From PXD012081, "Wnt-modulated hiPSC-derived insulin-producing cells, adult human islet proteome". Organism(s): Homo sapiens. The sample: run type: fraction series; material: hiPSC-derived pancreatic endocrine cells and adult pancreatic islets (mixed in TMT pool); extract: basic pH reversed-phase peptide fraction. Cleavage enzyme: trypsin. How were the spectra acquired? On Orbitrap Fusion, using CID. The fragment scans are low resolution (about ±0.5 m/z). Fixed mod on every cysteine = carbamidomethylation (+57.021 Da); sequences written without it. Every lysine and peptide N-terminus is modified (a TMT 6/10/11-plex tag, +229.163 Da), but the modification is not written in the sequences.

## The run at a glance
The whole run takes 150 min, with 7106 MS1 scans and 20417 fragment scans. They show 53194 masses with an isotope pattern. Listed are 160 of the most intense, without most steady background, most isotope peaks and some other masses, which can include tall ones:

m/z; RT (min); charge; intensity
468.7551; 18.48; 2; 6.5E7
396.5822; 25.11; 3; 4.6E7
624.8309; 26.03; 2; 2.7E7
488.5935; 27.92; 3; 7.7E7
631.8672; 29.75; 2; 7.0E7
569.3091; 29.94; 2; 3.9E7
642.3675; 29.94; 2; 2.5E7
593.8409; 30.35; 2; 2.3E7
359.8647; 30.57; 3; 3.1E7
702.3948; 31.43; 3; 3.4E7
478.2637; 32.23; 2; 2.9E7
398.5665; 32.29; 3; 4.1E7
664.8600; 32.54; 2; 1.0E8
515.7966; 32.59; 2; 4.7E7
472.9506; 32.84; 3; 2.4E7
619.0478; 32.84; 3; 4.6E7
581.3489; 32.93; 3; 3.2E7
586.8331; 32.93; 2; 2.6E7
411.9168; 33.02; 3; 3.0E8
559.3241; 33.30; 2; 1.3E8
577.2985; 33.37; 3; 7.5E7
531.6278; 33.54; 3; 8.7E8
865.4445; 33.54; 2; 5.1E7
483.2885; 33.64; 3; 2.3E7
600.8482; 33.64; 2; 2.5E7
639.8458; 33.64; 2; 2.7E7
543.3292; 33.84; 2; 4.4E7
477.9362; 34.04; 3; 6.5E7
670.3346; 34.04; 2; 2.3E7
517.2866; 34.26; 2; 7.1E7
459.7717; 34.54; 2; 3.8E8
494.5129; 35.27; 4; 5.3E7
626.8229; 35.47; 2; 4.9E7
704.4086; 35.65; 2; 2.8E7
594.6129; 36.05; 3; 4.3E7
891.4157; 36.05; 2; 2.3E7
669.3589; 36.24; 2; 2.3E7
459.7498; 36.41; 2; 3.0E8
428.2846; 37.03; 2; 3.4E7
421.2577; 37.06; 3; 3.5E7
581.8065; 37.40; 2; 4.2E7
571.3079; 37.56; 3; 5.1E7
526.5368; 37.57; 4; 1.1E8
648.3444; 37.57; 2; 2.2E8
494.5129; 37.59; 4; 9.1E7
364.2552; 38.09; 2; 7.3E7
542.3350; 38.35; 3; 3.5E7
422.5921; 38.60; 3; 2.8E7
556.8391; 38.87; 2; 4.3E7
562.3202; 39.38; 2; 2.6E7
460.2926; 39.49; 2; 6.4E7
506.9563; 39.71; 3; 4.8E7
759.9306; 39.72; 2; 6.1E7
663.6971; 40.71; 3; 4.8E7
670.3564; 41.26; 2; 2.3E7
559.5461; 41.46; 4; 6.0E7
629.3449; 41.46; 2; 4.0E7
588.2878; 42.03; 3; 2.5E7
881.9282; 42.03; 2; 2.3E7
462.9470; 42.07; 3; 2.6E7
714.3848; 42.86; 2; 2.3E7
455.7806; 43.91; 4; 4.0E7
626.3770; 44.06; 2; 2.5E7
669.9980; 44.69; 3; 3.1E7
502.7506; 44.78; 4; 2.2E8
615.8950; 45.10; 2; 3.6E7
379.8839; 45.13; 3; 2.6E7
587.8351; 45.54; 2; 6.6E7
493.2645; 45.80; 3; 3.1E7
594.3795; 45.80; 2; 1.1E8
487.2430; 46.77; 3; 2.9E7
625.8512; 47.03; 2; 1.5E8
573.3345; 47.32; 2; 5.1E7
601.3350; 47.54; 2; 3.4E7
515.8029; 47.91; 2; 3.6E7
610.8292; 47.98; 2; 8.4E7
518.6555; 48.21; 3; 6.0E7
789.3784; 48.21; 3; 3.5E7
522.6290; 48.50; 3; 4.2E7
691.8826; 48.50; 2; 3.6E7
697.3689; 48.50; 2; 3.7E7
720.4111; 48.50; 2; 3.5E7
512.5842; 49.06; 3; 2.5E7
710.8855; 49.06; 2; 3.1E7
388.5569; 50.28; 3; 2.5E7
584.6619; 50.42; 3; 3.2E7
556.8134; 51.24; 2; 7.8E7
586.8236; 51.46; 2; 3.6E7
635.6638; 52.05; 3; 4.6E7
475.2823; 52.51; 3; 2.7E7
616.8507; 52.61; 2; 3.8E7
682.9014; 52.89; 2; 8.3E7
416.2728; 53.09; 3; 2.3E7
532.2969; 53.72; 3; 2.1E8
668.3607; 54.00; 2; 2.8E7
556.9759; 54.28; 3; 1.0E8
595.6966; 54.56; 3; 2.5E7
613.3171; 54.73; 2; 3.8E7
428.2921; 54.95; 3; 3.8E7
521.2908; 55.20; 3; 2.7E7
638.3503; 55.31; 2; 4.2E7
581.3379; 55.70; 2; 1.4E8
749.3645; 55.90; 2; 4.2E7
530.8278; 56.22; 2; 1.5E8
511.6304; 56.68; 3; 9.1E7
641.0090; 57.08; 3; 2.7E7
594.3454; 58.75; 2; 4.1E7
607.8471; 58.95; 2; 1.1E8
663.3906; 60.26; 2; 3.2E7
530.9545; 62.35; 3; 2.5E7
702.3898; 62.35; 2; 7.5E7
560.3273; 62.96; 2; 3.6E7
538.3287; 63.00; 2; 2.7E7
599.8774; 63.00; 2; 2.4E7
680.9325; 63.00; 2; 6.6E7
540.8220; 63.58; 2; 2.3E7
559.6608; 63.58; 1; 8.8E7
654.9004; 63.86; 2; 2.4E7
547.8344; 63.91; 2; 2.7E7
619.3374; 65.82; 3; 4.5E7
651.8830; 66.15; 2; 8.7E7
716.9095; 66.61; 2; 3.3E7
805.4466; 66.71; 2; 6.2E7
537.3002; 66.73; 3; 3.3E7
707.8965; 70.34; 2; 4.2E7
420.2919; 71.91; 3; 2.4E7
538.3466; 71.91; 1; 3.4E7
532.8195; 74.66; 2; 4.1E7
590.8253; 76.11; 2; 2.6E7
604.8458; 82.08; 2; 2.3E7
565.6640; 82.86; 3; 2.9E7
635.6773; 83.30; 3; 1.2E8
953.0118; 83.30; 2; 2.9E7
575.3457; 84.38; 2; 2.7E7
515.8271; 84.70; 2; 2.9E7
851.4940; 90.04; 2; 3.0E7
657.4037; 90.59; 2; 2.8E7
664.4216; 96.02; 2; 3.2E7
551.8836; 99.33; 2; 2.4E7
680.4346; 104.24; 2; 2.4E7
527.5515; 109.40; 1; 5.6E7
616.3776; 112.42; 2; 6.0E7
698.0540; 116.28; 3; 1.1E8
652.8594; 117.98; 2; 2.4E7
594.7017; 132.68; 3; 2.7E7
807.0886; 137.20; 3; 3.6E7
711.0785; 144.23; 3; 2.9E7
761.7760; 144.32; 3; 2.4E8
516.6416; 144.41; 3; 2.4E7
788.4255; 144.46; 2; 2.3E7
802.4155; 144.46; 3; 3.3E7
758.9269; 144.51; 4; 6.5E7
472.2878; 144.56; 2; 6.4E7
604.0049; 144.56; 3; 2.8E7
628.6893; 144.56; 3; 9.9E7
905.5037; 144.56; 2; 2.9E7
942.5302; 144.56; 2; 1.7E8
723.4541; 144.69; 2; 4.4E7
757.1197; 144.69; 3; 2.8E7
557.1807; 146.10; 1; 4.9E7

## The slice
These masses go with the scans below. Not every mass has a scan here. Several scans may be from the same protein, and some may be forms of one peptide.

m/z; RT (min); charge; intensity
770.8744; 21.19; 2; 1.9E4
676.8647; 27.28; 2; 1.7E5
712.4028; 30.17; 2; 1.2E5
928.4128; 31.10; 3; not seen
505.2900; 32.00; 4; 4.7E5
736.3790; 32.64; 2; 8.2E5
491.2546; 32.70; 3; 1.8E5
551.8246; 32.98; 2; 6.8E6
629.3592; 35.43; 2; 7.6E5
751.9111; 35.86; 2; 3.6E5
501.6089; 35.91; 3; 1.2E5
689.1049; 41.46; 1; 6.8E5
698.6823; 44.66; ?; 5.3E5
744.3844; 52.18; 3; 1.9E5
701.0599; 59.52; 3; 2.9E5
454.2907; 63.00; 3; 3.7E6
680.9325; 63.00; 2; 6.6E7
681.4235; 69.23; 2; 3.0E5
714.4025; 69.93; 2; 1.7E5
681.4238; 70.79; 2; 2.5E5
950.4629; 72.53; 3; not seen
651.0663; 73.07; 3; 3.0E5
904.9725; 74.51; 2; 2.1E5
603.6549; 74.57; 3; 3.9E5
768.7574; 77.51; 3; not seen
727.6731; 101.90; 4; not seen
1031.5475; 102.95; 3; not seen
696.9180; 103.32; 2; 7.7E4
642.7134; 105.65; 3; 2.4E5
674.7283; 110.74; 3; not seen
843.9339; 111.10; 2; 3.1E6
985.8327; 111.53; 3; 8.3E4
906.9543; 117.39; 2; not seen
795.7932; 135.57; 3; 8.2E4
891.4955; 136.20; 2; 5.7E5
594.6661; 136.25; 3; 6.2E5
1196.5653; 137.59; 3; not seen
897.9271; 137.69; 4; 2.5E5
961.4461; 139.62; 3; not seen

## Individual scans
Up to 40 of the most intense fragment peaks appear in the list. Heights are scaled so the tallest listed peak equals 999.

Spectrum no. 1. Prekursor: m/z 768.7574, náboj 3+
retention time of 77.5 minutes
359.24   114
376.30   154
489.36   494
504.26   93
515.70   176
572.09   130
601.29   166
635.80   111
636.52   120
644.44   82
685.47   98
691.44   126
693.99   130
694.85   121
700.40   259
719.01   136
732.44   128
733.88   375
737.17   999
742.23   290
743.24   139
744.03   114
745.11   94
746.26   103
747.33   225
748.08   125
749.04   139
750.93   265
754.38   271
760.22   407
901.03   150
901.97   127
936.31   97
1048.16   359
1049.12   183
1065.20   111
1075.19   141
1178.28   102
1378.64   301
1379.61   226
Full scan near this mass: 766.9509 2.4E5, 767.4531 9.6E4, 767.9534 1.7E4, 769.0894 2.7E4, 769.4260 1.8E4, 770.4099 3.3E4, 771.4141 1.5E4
Annotation: b8(2+) at 700.40 | b5(2+) at 515.70 | y5-H2O at 601.29 | b12(2+) at 901.03 | b6(2+) at 572.09 | b7(2+) at 635.80 | y4 at 504.26
Peptide: KQISNLQQSISDAEQ(deam)R
Chance of being right: 65%
Alternatives: KQISN(deam)LQQSISDAEQR (confidence 10%); KQ(deam)ISNLQQSISDAEQR (confidence 10%); KQISNLQQSISDAEQR(cit) (confidence 5%)
Protein: Keratin, type II cytoskeletal 1 (KRT1, P04264) (or a close relative), a common contaminant

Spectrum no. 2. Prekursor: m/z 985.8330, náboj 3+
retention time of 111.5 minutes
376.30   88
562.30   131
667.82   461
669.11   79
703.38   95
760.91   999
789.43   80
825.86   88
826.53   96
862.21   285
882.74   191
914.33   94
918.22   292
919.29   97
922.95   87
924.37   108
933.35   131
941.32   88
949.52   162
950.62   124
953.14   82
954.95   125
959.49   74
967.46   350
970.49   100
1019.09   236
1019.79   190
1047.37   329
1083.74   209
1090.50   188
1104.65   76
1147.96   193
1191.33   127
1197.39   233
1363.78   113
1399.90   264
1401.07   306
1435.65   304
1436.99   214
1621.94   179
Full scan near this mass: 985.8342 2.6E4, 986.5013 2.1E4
Annotation: b9(2+) at 760.91 | b7(2+) at 667.82 | y14(2+) at 1047.37 | y10 at 1435.65 | y5 at 918.22 | b5 at 862.21 | b17(2+) at 1197.39 | b15(2+) at 1083.74 | b16(2+) at 1147.96 | b11(2+) at 882.74 | b14(2+) at 1019.79 | y7 at 1090.50 | y12 at 1621.94 | b12(2+) at 933.35 | y2 at 562.30 | y8 at 1191.33 | b12-H2O(2+) at 924.37 | y5 13C at 919.29 | b10(2+) at 826.53 | b8(2+) at 703.38 | y1 at 376.30 | b13-H2O(2+) at 953.14 | y4 at 789.43 | y15(2+) at 1104.65
Peptide: CQTQDKDADMLTGDEQVWK
Chance of being right: 99%
Alternatives: none
Protein: Histone-lysine N-methyltransferase SMYD3 (SMYD3, Q9H7B4)

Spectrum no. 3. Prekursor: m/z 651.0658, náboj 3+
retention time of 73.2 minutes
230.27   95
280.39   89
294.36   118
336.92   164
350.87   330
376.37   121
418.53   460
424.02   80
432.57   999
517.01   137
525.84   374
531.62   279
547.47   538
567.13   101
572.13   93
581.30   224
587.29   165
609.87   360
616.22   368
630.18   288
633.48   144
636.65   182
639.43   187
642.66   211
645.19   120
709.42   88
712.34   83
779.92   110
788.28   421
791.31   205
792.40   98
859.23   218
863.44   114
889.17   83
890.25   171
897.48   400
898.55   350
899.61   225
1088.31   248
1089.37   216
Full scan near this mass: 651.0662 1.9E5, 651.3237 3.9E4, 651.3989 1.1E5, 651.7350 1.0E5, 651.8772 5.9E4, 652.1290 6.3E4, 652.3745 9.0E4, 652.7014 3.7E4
Annotation: b3(2+) at 432.57 | b8(2+) at 788.28 | b8(3+) at 525.84 | b11(3+) at 616.22 | b7(2+) at 609.87 | b2(2+) at 350.87 | y9 at 1088.31 | y9 13C at 1089.37 | y6 at 791.31 | y7 at 890.25 | b1 at 587.29 | prec-H2O(3+) at 645.19 | b1(2+) at 294.36 | b3 at 863.44 | y6 13C at 792.40
Peptide: KLYPTVGKPSSS
Chance of being right: 99%
Alternatives: none
Protein: Mitochondrial fission process protein 1 (MTFP1, Q9UDX5)

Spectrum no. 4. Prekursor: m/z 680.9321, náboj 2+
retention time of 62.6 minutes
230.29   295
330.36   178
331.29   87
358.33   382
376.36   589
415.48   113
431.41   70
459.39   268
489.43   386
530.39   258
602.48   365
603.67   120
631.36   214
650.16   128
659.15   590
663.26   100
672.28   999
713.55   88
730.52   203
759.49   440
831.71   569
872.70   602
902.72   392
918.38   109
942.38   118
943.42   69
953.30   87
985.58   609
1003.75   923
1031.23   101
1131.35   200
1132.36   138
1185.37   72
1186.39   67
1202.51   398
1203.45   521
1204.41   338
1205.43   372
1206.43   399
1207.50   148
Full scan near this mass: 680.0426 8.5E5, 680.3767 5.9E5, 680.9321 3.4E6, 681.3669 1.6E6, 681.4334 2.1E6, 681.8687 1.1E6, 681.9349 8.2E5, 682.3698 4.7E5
Annotation: prec-H2O(2+) at 672.28 | y7 at 1003.75 | b7 at 985.58 | b6 at 872.70 | y1 at 376.36 | y5 at 831.71 | b5 at 759.49 | y6 at 902.72 | y2 at 489.43 | b1 at 358.33 | y3 at 602.48 | b2 at 459.39 | b3 at 530.39 | b4 at 631.36 | y4 at 730.52 | a1 at 330.36 | y3 13C at 603.67 | y4-NH3 at 713.55 | a2 at 431.41
Peptide: QTATQLLK
Chance of being right: 99%
Alternatives: none
Protein: Large ribosomal subunit protein eL8 (RPL7A, P62424)

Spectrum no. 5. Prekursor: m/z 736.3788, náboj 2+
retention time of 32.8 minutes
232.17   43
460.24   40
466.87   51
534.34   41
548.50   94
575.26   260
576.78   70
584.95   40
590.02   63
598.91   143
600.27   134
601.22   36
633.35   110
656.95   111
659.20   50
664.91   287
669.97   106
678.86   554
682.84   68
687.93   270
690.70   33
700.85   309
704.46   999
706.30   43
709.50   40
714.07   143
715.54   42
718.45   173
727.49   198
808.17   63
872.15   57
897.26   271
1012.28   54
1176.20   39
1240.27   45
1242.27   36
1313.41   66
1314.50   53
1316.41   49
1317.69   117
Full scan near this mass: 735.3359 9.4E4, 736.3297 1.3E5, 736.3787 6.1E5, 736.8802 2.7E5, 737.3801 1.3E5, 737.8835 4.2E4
Annotation: b7(2+) at 678.86 | y5 at 897.26 | b3 at 575.26 | prec-H2O(2+) at 727.49 | b6(2+) at 598.91 | b5(2+) at 548.50 | y6 at 1012.28 | b2 at 460.24
Peptide: TEDKYTCP
Chance of being right: 99%
Alternatives: none
Protein: Protein POF1B (POF1B, Q8WVV4)

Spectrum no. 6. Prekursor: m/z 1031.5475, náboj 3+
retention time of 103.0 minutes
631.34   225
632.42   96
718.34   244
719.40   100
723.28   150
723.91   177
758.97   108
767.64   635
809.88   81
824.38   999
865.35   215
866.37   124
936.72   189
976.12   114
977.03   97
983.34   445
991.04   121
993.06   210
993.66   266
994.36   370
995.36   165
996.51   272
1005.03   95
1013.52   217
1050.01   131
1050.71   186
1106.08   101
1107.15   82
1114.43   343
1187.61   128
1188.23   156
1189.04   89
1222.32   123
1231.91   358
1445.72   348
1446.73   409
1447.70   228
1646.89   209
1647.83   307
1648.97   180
Annotation: b10(2+) at 824.38 | b9(2+) at 767.64 | y11 at 1446.73 | y7 at 994.36 | b17(2+) at 1231.91 | b15(2+) at 1114.43 | b13(2+) at 993.66 | y5 at 718.34 | y11 13C at 1447.70 | y4 at 631.34 | y6 at 865.35 | b10 at 1646.89 | b12(2+) at 936.72 | y11(2+) at 723.91 | y7 13C at 995.36 | b16(2+) at 1188.23 | b14(2+) at 1050.01 | y6 13C at 866.37 | y5 13C at 719.40 | y4 13C at 632.42
Peptide: KENCPACSQLPQNIQ(deam)FSPSAK
Chance of being right: 45%
Alternatives: KENCPACSQLPQNIQFSPSAK with an M+1 precursor (confidence 15%); KEN(deam)CPACSQLPQNIQFSPSAK (confidence 10%)
Protein: NEDD8-activating enzyme E1 catalytic subunit (UBA3, Q8TBC4), if the peptide is right

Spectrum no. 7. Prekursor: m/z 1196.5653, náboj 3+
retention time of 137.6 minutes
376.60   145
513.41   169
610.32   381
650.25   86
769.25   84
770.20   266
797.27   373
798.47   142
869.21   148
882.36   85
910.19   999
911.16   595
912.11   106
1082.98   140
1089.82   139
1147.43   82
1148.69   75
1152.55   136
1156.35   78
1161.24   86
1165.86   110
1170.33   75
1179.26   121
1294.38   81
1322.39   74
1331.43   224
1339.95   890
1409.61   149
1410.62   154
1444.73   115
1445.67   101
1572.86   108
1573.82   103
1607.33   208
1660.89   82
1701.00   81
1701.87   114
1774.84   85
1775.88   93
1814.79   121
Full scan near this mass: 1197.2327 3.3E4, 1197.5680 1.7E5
Annotation: b5 at 910.19 | y21(2+) at 1339.95 | b5 13C at 911.16 | y3 at 610.32 | b4 at 797.27 | y4 at 770.20 | y2 at 513.41 | b10 or b22(2+) at 1409.61 | y16(2+) at 1089.82 | b17(2+) or y8-H2O at 1152.55 | y10 at 1444.73 | b11 at 1572.86 | y10 13C at 1445.67 | y13 13C at 1775.88 | b3 at 650.25 | y13 at 1774.84 | y17(2+) at 1147.43 | y12 at 1660.89 | b12 at 1701.00 | y8 at 1170.33 | b8-NH3 at 1148.69
Peptide: EQYFIPGTEDYQLNSECNSDVVCPHK
Chance of being right: 99%
Alternatives: none
Protein: Slit homolog 1 protein (SLIT1, O75093)

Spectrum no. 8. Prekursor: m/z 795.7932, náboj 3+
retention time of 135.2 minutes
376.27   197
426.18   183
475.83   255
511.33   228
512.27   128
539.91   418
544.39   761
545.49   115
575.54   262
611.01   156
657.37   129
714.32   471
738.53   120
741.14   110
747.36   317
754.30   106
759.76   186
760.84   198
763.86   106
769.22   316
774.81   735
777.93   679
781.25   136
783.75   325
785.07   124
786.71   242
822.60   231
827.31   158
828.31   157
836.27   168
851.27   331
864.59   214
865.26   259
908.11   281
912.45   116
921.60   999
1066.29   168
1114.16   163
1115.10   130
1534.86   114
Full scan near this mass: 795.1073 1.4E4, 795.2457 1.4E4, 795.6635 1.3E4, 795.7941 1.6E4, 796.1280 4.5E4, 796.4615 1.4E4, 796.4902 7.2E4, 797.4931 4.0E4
Annotation: b5(2+) at 539.91 | y6(2+) or b6(2+) at 575.54 | y1 at 376.27
Peptide: DMMKNASESKLSK
Chance of being right: 90%
Alternatives: none
Protein: U3 small nucleolar RNA-associated protein 18 homolog (UTP18, Q9Y5J1)

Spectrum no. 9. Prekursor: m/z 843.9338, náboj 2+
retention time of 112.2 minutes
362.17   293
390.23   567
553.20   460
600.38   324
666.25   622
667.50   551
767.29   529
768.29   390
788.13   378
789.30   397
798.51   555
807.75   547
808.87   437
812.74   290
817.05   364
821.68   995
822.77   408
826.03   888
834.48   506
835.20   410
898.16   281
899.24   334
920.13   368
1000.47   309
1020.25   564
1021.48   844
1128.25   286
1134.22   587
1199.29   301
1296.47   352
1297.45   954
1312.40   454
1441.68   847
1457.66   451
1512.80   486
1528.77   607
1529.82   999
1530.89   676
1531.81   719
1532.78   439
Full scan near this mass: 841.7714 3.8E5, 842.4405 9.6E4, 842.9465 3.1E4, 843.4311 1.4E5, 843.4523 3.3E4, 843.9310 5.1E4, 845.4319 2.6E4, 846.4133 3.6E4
Annotation: b3 at 666.25 | b1 at 390.23 | y9 at 1020.25 | b4 at 767.29 | prec-H2O(2+) at 834.48 | b2 at 553.20 | y11 at 1296.47 | a1 at 362.17 | b5 at 898.16
Peptide: CYLTMTQALEAR with an M+1 precursor
Chance of being right: 25%
Alternatives: none
Protein: Cytoplasmic dynein 1 heavy chain 1 (DYNC1H1, Q14204), if the peptide is right

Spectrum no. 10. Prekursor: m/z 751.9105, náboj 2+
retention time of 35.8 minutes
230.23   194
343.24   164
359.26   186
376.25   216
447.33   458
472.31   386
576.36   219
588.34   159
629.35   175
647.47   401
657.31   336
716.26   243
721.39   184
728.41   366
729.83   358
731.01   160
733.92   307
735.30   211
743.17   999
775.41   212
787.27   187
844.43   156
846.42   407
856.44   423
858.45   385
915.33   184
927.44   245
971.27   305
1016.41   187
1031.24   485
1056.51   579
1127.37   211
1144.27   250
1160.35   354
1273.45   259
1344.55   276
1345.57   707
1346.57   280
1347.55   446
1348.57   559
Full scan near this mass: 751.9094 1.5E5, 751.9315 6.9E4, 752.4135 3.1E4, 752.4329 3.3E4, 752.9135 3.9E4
Annotation: prec-H2O(2+) at 743.17 | b6 at 858.45 | b7 at 971.27 | y11 at 1144.27 | y7 at 716.26 | y11-NH3 at 1127.37 | y10 at 1016.41 | b5 at 787.27 | y9 at 915.33 | b3 at 588.34 | y8 at 844.43
Peptide: EQTAQAIANTAR
Chance of being right: 99%
Alternatives: none
Protein: Ubiquitin carboxyl-terminal hydrolase 28 (USP28, Q96RU2)

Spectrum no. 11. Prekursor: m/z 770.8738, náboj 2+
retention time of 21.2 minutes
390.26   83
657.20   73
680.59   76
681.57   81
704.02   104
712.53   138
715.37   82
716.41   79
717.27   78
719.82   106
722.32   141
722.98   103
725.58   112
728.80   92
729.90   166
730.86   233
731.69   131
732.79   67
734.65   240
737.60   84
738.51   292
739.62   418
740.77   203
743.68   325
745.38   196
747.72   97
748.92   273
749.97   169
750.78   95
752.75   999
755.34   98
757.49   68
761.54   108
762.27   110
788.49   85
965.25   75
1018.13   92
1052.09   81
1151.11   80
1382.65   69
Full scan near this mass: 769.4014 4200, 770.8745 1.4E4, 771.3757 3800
Annotation: b1 at 390.26 | y9 at 965.25
Peptide: CVSGTGQVSTCR
Chance of being right: 90%
Alternatives: none
Protein: CBY1-interacting BAR domain-containing protein 1 (CIBAR1, A1XBS5)

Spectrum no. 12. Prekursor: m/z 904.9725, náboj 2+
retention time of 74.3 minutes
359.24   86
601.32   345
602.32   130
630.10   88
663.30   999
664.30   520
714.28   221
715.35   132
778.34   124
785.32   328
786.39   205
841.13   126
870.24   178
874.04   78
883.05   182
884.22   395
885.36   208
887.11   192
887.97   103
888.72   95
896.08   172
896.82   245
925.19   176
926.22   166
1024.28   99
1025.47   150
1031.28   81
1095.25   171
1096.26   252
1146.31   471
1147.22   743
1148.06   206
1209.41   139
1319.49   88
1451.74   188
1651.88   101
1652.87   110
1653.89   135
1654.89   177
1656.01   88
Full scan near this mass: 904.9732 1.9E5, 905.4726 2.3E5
Annotation: y6 at 663.30 | y6 13C at 664.30 | b9 at 1146.31 | b7 at 884.22 | b4 at 601.32 | b6 at 785.32 | b5 at 714.28 | b7 13C at 885.36 | b6 13C at 786.39 | y8 at 925.19 | prec-H2O(2+) at 896.08 | y10 at 1095.25 | b5 13C at 715.35 | b4 13C at 602.32 | y7 at 778.34 | y9 at 1024.28 | y12-NH3 at 1319.49 | b1 at 359.24 | b8 at 1031.28
Peptide: EGGQIAVFDATNTTR
Chance of being right: 99%
Alternatives: none
Protein: 6-phosphofructo-2-kinase/fructose-2,6-bisphosphatase 3 (PFKFB3, Q16875)

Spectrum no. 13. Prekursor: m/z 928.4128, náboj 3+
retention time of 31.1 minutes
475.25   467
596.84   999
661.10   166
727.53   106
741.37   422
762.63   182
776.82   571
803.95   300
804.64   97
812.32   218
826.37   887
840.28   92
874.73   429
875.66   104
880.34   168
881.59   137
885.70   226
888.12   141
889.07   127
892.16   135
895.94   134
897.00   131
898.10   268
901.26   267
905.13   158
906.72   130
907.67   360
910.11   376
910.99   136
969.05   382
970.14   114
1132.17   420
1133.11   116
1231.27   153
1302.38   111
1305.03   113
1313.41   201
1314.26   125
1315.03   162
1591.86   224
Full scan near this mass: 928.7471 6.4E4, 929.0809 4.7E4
Annotation: b6(2+) at 596.84 | b10(2+) at 826.37 | b9(2+) at 776.82 | b4(2+) at 475.25 | b8(2+) at 741.37 | y9 at 1132.17 | y8 at 969.05 | b11(2+) at 907.67 | b7(2+) at 661.10 | y10 at 1231.27 | y9 13C at 1133.11 | y8 13C at 970.14 | b18(2+) at 1305.03 | y11 at 1302.38
Peptide: SCKDQDECAVYGTCSQTCR
Chance of being right: 90%
Alternatives: none
Protein: Low-density lipoprotein receptor-related protein 1B (LRP1B, Q9NZR2)

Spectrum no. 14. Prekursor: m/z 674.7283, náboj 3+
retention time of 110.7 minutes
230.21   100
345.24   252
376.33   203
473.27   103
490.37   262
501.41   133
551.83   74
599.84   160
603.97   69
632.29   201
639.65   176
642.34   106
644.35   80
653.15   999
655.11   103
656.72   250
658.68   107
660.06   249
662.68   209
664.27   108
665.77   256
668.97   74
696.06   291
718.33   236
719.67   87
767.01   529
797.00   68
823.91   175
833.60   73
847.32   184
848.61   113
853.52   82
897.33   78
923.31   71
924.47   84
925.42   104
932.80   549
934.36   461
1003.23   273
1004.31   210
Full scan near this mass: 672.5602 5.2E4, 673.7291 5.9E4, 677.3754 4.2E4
Annotation: b8(2+) at 653.15 | b10(2+) at 767.01 | y8(2+) at 696.06 | y2 at 490.37 | y4 at 718.33 | y1 at 376.33 | b4 at 632.29 | b11(2+) at 823.91 | y2-NH3 at 473.27 | y11(2+) at 853.52 | prec-H2O(3+) at 668.97 | b6(2+) at 551.83 | y5 at 833.60 | y10(2+) at 797.00
Peptide: SLSDKLSDLDNK
Chance of being right: 99%
Alternatives: none
Protein: Dystonin (DST, Q03001)

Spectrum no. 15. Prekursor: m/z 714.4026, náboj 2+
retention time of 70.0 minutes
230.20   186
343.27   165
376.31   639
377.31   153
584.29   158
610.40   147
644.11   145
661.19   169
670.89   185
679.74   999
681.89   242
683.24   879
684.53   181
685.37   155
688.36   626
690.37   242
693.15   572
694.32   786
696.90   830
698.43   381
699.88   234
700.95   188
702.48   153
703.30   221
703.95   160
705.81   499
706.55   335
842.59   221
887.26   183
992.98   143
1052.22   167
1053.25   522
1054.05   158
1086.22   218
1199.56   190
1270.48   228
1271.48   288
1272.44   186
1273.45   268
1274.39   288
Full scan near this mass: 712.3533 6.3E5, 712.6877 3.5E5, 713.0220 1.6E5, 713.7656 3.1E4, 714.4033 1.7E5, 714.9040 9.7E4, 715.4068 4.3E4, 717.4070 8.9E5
Annotation: -
Peptide: unidentified

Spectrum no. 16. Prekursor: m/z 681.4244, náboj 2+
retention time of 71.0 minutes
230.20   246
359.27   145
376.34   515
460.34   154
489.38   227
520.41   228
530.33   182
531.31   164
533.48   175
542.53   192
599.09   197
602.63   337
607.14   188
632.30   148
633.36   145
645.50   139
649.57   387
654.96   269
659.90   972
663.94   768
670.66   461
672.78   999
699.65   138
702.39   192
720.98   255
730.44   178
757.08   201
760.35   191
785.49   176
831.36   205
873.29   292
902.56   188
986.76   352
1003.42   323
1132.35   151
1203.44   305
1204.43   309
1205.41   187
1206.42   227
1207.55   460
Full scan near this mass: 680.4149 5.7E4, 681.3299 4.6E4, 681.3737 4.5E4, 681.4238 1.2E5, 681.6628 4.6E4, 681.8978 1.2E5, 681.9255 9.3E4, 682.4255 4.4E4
Compared with scan 4, the neutral mass is about 0.98 Da heavier. Recurring here: that scan's y1, y2, y3, y4, y5, y6 and y7.
Annotation: prec-H2O(2+) at 672.78 | y1 at 376.34 | b7 at 986.76 | y3 at 602.63 | y7 at 1003.42 | b6 at 873.29 | y2 at 489.38 | y5 at 831.36 | b5 at 760.35 | y6 at 902.56 | y4 at 730.44 | b2 at 460.34 | b4 at 632.30 | b1 at 359.27
Peptide: Q(deam)TATQLLK
Chance of being right: 99%
Alternatives: none
Protein: Large ribosomal subunit protein eL8 (RPL7A, P62424)

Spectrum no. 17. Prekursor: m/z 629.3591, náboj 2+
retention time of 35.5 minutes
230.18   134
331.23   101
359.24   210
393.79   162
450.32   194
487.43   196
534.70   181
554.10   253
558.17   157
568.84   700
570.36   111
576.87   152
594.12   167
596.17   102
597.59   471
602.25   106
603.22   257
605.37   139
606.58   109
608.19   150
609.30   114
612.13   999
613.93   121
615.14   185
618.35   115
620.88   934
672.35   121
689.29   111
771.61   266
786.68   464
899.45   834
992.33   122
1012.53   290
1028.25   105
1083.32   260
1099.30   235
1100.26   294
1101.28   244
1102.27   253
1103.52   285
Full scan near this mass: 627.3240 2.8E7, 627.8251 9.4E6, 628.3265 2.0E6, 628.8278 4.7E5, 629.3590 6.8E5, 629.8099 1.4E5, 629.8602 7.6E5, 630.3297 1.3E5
Annotation: y8 at 899.45 | b5 at 786.68 | b7 at 1012.53 | y7 at 771.61 | y3 or b1 at 359.24 | b2 at 487.43 | y8(2+) at 450.32 | b3 at 558.17 | b4 at 672.35 | a1 at 331.23
Peptide: EQANNILAR
Chance of being right: 99%
Alternatives: none
Protein: Coagulation factor X (F10, P00742)

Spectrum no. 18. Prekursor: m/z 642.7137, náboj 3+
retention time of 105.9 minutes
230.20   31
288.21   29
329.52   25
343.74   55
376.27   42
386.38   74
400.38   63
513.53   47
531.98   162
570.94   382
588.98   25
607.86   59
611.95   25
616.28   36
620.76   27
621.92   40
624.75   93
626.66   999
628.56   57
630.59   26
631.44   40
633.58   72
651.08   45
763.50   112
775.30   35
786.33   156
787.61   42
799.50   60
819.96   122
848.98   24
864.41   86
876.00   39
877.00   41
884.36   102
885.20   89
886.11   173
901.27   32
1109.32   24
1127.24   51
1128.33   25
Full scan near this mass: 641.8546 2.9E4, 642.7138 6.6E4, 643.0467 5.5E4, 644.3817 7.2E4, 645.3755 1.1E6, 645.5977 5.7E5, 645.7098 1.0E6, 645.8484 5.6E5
Annotation: y5 at 626.66 | b6(2+) at 570.94 | y6 at 786.33 | b10(2+) at 819.96 | b9(2+) at 763.50 | y7-NH3 at 884.36 | b3(2+) at 400.38 | b2(2+) at 343.74 | b7(2+) at 651.08 | y7 at 901.27 | y2 at 288.21 | y10(2+) at 620.76
Peptide: VKLPEDCPQLLR
Chance of being right: 99%
Alternatives: none
Protein: Plexin-A4 (PLXNA4, Q9HCM2)

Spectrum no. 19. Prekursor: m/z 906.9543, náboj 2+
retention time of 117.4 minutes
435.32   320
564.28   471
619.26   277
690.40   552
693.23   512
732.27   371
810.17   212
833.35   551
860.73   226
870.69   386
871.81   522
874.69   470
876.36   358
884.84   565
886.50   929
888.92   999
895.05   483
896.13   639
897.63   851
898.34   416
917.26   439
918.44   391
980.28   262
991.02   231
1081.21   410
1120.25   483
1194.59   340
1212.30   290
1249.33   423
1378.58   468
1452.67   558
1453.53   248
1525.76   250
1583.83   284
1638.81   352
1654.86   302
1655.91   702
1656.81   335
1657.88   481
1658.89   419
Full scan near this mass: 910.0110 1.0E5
Annotation: prec-H2O(2+) at 897.63 | y13 at 1452.67 | b6 at 833.35 | y5 at 693.23 | b9 at 1120.25 | y4 at 564.28 | b11 at 1378.58 | b10 at 1249.33 | y9 at 1081.21 | b5 at 732.27 | b13 at 1638.81 | y10 at 1194.59 | y3 at 435.32 | b4 at 619.26 | y8 at 980.28 | b12 at 1525.76 | y13 13C at 1453.53
Peptide: MGSNLTASEEEFLR
Chance of being right: 99%
Alternatives: none
Protein: Beta-catenin-interacting protein 1 (CTNNBIP1, Q9NSA3)

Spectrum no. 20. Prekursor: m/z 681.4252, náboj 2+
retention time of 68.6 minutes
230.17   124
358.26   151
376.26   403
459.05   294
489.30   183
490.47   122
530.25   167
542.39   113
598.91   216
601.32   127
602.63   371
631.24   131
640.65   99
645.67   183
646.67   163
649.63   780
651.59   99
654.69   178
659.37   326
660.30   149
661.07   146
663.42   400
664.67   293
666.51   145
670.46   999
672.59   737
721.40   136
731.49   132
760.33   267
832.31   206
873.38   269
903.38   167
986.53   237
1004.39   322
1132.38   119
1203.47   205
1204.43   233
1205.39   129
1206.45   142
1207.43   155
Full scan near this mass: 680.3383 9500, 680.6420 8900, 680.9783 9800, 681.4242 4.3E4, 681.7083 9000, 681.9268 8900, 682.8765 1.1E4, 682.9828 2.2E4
The same precursor as scan 16, but 2 min earlier. A modification may sit on another residue here, which would move the fragments between the two sites. Recurring here: scan 16's b5, b6, b7, y1, y2 and y3.
Annotation: prec-H2O(2+) at 672.59 | y1 at 376.26 | y3 at 602.63 | y7 at 1004.39 | b2 at 459.05 | b6 at 873.38 | b5 at 760.33 | b7 at 986.53 | y5 at 832.31 | y2 at 489.30 | y6 at 903.38 | b3 at 530.25 | b1 at 358.26 | y4 at 731.49 | b4 at 631.24
Peptide: QTATQ(deam)LLK
Chance of being right: 99%
Alternatives: none
Protein: Large ribosomal subunit protein eL8 (RPL7A, P62424)

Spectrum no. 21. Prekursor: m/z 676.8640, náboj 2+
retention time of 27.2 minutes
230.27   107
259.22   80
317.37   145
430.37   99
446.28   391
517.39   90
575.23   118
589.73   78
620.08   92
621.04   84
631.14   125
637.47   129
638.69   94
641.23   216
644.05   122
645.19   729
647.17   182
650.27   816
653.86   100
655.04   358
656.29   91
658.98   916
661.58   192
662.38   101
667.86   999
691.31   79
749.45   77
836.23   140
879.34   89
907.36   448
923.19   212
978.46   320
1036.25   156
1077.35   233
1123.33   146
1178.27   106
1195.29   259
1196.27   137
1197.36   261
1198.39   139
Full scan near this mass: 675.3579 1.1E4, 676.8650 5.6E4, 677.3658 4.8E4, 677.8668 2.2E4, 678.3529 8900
Annotation: prec-H2O(2+) at 667.86 | y6-NH3 at 645.19 | b7 at 907.36 | y4 at 446.28 | b8 at 978.46 | b9 at 1077.35 | y9 at 923.19 | y10 at 1036.25 | y8 at 836.23 | y5 at 575.23 | b2 at 430.37 | b3 at 517.39 | a7 at 879.34 | b5 at 691.31 | b10(2+) at 589.73 | y7 at 749.45
Peptide: SLSSSSEAVTR
Chance of being right: 99%
Alternatives: none
Protein: Fibrillin-3 (FBN3, Q75N90)

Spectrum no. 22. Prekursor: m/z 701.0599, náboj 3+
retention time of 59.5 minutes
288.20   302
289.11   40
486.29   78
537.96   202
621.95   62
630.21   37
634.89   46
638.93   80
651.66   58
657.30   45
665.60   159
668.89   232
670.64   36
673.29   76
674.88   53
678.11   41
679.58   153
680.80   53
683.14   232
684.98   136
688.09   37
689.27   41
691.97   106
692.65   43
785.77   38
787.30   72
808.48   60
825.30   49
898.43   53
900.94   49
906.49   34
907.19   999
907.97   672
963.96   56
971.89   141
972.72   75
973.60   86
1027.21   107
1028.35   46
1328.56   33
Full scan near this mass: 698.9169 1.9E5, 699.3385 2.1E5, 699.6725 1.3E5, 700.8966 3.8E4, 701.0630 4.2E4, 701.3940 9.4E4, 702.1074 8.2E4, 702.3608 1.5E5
Annotation: b13(2+) at 907.19 | y2 at 288.20 | y7(2+) at 537.96 | b5-NH3 at 679.58 | y9(2+) at 638.93 | b3 at 486.29 | b14(2+) at 963.96 | b6 at 825.30 | y14(2+) at 900.94
Peptide: AGQPLESDSVKQDIR
Chance of being right: 99%
Alternatives: none
Protein: TBC1 domain family member 24 (TBC1D24, Q9ULP9)

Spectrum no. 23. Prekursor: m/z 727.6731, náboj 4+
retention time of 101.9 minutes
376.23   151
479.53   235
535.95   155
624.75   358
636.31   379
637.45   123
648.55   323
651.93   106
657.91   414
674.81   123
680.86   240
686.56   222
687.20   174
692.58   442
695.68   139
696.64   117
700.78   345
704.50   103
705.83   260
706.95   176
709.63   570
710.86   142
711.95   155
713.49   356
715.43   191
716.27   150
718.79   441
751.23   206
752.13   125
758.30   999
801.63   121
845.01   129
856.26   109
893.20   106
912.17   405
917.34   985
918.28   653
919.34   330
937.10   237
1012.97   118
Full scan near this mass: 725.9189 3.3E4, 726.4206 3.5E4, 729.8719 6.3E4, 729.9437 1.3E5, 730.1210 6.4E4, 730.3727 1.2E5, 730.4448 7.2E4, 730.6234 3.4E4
Annotation: b14(3+) at 758.30 | b11(3+) at 657.91 | y3 at 636.31 | b10(3+) at 624.75 | b8(2+) at 700.78 | b4(2+) at 479.53 | y4 at 751.23 | b5(2+) at 535.95 | y1 at 376.23 | b16(3+) at 845.01 | y4 13C at 752.13 | y3 13C at 637.45
Peptide: IKEQISENKNVSVDMEK
Chance of being right: 99%
Alternatives: none
Protein: Dystonin (DST, Q03001)

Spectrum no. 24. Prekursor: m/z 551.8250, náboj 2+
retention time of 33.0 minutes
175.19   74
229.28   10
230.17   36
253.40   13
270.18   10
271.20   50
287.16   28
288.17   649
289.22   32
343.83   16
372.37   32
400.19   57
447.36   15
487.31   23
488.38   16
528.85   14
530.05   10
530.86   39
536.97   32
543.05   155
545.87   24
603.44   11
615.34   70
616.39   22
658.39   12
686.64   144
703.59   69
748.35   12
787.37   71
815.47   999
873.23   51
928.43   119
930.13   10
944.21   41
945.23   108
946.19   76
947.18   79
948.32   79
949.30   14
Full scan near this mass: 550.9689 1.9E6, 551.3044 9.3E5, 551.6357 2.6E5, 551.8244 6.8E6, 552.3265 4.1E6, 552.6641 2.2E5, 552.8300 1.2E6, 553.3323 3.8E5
Annotation: b6 at 815.47 | y2 at 288.17 | prec-H2O(2+) at 543.05 | b5 at 686.64 | b7 at 928.43 | y1 at 175.19 | a6 at 787.37 | b4 at 615.34 | y2-NH3 at 271.20 | a2 at 372.37 | b1 at 287.16 | b3 at 487.31
Peptide: GISQAEIR
Chance of being right: 99%
Alternatives: none
Protein: General transcription factor 3C polypeptide 1 (GTF3C1, Q12789)

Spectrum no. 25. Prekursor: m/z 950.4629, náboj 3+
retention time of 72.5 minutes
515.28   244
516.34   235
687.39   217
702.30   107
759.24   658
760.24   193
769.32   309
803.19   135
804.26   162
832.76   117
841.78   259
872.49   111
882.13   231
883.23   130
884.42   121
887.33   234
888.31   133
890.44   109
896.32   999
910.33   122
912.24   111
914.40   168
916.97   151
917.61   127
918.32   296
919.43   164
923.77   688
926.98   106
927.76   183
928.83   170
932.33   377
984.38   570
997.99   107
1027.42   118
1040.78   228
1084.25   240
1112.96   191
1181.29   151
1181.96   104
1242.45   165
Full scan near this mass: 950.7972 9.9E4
Annotation: b17(2+) at 984.38 | y7 at 769.32 | y8 at 882.13 | b18(2+) at 1040.78 | y12 at 1242.45 | b13(2+) at 804.26 | b21(2+) at 1181.29 | y8 13C at 883.23 | b14(2+) at 832.76 | b16(2+) at 926.98
Peptide: RLSACGSACQGTEGSTDLPLAPESR
Chance of being right: 90%
Alternatives: none
Protein: Angiopoietin-related protein 4 (ANGPTL4, Q9BY76)

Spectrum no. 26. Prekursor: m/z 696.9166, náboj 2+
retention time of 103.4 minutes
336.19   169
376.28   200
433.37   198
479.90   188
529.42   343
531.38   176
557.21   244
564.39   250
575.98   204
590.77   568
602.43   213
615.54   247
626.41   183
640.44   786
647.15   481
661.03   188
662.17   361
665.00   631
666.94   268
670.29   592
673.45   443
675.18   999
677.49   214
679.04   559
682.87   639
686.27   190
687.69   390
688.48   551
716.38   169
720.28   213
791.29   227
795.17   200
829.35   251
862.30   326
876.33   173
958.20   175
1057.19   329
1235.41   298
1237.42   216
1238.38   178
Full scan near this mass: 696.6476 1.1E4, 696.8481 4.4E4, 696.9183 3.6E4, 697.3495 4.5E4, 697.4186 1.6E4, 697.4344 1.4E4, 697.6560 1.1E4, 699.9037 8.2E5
Annotation: prec-H2O(2+) at 687.69 | y6 at 862.30 | b6 at 829.35 | y3 at 564.39 | y5 at 791.29 | y4 at 677.49 | b4 at 602.43 | y1 at 376.28 | y2 at 433.37 | b3 at 531.38 | b5 at 716.38
Peptide: STIANLMGK
Chance of being right: 99%
Alternatives: none
Protein: Dystonin (DST, Q03001)

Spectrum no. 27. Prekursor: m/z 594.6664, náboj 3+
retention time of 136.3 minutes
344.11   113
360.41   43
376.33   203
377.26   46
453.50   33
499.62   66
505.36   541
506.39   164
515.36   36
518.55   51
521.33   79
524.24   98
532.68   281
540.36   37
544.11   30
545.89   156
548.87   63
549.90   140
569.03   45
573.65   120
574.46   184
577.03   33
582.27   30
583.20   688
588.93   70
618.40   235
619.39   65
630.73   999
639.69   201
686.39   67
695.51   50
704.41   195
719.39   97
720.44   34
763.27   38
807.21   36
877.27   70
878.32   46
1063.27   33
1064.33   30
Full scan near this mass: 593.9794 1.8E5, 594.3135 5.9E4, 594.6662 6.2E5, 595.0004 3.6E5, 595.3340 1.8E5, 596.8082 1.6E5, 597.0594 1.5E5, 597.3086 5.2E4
Annotation: y9(2+) at 630.73 | b8(2+) at 583.20 | y2 at 505.36 | b7(2+) at 532.68 | y3 at 618.40 | y1 at 376.33 | b9(2+) at 639.69 | y8(2+) at 574.46 | y2 13C at 506.39 | y7(2+) at 545.89 | y4 at 719.39 | b6 at 877.27 | y3 13C at 619.39 | b6 13C at 878.32 | y1 13C at 377.26 | y4(2+) at 360.41 | b5 at 763.27 | y4 13C at 720.44 | y5(2+) at 453.50
Peptide: EYLGANWTLEK
Chance of being right: 99%
Alternatives: none
Protein: Nuclear pore complex protein Nup107 (NUP107, P57740)

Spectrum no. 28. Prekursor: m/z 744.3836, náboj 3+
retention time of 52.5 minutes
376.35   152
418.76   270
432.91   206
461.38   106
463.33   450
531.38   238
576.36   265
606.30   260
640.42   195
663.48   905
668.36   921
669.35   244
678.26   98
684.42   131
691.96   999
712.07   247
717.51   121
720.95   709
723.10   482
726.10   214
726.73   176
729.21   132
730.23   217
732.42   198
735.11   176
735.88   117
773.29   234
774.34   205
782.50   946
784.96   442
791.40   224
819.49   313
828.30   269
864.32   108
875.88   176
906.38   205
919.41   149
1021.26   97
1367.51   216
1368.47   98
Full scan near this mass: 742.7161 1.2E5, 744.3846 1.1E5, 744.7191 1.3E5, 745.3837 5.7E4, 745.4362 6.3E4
Annotation: y12(2+) at 782.50 | b4 at 668.36 | y4 or b10(2+) at 663.48 | b11(2+) at 720.95 | y2 at 463.33 | b12(2+) at 784.96 | b13-H2O(2+) at 819.49 | b13(2+) at 828.30 | y3 at 576.36 | b9(2+) at 606.30 | b11-H2O(2+) at 712.07 | b4 13C at 669.35 | b3 at 531.38 | y5 at 791.40 | y10 at 1367.51 | b6(2+) at 432.91 | y6 at 906.38 | a4 at 640.42 | b14-H2O(2+) at 875.88 | y1 at 376.35 | b15-H2O(2+) at 919.41 | y10(2+) at 684.42 | b6 at 864.32 | b7(2+) at 461.38 | y10 13C at 1368.47 | y7 at 1021.26
Peptide: STLHPVGCEDDQSLSK
Chance of being right: 99%
Alternatives: none
Protein: Folliculin (FLCN, Q8NFG4)

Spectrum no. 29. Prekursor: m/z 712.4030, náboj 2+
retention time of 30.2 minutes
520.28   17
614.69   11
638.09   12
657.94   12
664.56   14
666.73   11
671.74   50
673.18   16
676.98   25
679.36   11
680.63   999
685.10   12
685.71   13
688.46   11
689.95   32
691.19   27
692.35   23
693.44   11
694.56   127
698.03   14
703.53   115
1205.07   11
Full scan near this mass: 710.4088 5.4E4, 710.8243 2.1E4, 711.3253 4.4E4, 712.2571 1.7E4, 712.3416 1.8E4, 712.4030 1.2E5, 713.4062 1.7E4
Annotation: prec-H2O(2+) at 703.53
Peptide: NM(ox)QLTAGSK
Chance of being right: 90%
Alternatives: none
Protein: Pre-mRNA-splicing factor SPF27 (BCAS2, O75934)

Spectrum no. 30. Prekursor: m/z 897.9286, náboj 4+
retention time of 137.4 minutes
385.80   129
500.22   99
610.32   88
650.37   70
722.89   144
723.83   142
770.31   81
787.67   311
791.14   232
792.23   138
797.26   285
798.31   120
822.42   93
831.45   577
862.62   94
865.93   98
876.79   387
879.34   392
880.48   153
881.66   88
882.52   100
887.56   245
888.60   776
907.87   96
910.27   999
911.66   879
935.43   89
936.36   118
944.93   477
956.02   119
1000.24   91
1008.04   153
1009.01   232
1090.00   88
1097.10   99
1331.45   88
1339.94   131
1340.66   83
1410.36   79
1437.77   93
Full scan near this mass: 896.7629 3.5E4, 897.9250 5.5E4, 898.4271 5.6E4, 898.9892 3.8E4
Annotation: b5 at 910.27 | y14(2+) at 944.93 | y11(2+) at 787.67 | b4 at 797.26 | y13(2+) or y21-H2O(3+) at 887.56 | b15(2+) at 1008.04 | y10(2+) at 722.89 | y21(2+) at 1339.94 | y4(2+) at 385.80 | b4 13C at 798.31 | b13(2+) at 907.87 | y14-H2O(2+) at 935.43 | y16(2+) at 1090.00 | y3 at 610.32 | y4 at 770.31 | b3 at 650.37
Peptide: EQYFIPGTEDYQLNSECNSDVVCPHK with an M+1 precursor
Chance of being right: 60%
Alternatives: EQYFIPGTEDYQLNSECN(deam)SDVVCPHK (confidence 15%); EQYFIPGTEDYQLN(deam)SECNSDVVCPHK (confidence 10%)
Protein: Slit homolog 1 protein (SLIT1, O75093)

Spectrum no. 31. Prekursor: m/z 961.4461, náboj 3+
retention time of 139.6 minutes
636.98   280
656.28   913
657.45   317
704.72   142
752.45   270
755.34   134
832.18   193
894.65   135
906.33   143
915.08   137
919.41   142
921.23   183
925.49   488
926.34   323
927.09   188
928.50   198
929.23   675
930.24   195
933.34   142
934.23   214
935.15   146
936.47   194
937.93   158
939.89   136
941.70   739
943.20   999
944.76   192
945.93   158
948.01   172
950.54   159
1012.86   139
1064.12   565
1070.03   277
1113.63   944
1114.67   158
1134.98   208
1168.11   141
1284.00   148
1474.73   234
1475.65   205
Annotation: b17(2+) at 1113.63 | y6 at 656.28 | b16(2+) at 1064.12 | b14(2+) at 925.49 | y6 13C at 657.45 | b9(2+) at 636.98 | b11 at 1474.73 | b11 13C at 1475.65 | y12(2+) at 704.72 | y7 at 755.34
Peptide: YADIESSNYMAPYDNYVPSAPER with an M+1 precursor
Chance of being right: 60%
Alternatives: none
Protein: Platelet-derived growth factor receptor beta (PDGFRB, P09619), if the peptide is right

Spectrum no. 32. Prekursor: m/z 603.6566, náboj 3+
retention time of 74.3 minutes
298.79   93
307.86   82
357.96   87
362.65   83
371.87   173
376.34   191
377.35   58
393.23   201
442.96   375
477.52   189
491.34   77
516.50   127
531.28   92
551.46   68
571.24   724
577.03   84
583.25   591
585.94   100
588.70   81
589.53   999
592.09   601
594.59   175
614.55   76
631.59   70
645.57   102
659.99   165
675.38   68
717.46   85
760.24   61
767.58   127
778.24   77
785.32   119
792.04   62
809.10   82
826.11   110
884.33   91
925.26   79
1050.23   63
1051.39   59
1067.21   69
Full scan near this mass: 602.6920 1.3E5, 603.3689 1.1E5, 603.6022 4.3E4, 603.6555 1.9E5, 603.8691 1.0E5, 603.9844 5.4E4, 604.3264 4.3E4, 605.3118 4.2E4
The same neutral mass as scan 12, at another charge and at about the same time. Shared peaks include scan 12's b6, b7, y7 and y8.
Annotation: y5 at 592.09 | b4-H2O at 583.25 | b7(2+) at 442.96 | b6(2+) at 393.23 | b11(2+) or y12-H2O(2+) at 659.99 | b13(2+) at 767.58 | b8(2+) at 516.50 | b6 at 785.32 | b7 at 884.33 | y8 at 925.26 | y7 at 778.24 | y4 at 491.34 | y7-H2O at 760.24
Peptide: EGGQIAVFDATNTTR
Chance of being right: 70%
Alternatives: none
Protein: 6-phosphofructo-2-kinase/fructose-2,6-bisphosphatase 3 (PFKFB3, Q16875), if the peptide is right

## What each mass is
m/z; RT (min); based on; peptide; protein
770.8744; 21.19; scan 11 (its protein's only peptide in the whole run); CVSGTGQVSTCR; CIBAR1 (rests on one peptide)
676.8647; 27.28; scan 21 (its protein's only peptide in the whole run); SLSSSSEAVTR; FBN3 (rests on one peptide)
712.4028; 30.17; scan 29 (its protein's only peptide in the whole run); NM(ox)QLTAGSK; BCAS2 (rests on one peptide)
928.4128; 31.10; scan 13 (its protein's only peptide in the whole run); SCKDQDECAVYGTCSQTCR; LRP1B (rests on one peptide)
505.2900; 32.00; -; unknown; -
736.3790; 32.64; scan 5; TEDKYTCP; POF1B
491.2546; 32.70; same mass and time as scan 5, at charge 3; TEDKYTCP; POF1B
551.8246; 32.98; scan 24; GISQAEIR; GTF3C1
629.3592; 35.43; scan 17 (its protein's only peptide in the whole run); EQANNILAR; F10 (rests on one peptide)
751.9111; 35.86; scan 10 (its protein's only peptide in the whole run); EQTAQAIANTAR; USP28 (rests on one peptide)
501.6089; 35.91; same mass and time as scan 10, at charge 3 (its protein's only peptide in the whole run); EQTAQAIANTAR; USP28 (rests on one peptide)
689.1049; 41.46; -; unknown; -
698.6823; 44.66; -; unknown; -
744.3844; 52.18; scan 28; STLHPVGCEDDQSLSK; FLCN
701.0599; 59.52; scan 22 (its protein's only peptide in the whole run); AGQPLESDSVKQDIR; TBC1D24 (rests on one peptide)
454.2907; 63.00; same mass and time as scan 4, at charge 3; QTATQLLK; RPL7A
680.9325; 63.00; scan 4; QTATQLLK; RPL7A
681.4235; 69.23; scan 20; QTATQ(deam)LLK; RPL7A
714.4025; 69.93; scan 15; unknown; -
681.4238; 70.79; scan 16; Q(deam)TATQLLK; RPL7A
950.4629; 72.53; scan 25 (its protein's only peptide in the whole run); RLSACGSACQGTEGSTDLPLAPESR; ANGPTL4 (rests on one peptide)
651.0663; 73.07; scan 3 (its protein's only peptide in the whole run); KLYPTVGKPSSS; MTFP1 (rests on one peptide)
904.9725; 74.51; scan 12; EGGQIAVFDATNTTR; PFKFB3
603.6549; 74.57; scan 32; EGGQIAVFDATNTTR (uncertain); PFKFB3, if the peptide is right
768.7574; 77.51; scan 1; KQISNLQQSISDAEQ(deam)R (site uncertain); KRT1 (or a close relative), a contaminant
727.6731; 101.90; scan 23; IKEQISENKNVSVDMEK; DST
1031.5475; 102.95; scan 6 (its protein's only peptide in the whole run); KENCPACSQLPQNIQ(deam)FSPSAK (only a guess); UBA3, if the peptide is right (rests on one peptide)
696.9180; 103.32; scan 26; STIANLMGK; DST
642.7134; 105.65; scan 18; VKLPEDCPQLLR; PLXNA4
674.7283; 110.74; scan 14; SLSDKLSDLDNK; DST
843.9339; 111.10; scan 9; CYLTMTQALEAR with an M+1 precursor (only a guess); DYNC1H1, if the peptide is right
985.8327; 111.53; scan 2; CQTQDKDADMLTGDEQVWK; SMYD3
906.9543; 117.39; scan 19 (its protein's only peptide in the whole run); MGSNLTASEEEFLR; CTNNBIP1 (rests on one peptide)
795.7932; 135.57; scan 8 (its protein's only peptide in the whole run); DMMKNASESKLSK; UTP18 (rests on one peptide)
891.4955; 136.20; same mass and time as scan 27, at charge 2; EYLGANWTLEK; NUP107
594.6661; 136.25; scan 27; EYLGANWTLEK; NUP107
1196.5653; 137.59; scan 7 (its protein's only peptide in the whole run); EQYFIPGTEDYQLNSECNSDVVCPHK; SLIT1 (rests on one peptide)
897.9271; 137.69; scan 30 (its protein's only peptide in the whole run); EQYFIPGTEDYQLNSECNSDVVCPHK with an M+1 precursor (uncertain); SLIT1 (rests on one peptide)
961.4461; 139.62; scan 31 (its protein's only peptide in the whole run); YADIESSNYMAPYDNYVPSAPER with an M+1 precursor (uncertain); PDGFRB, if the peptide is right (rests on one peptide)

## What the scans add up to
- Scans 14, 23 and 26: 3 peptides of Dystonin (DST, Q03001). These scans cover residues 862-870, 4747-4758 and 6081-6097 of its 7570 residues.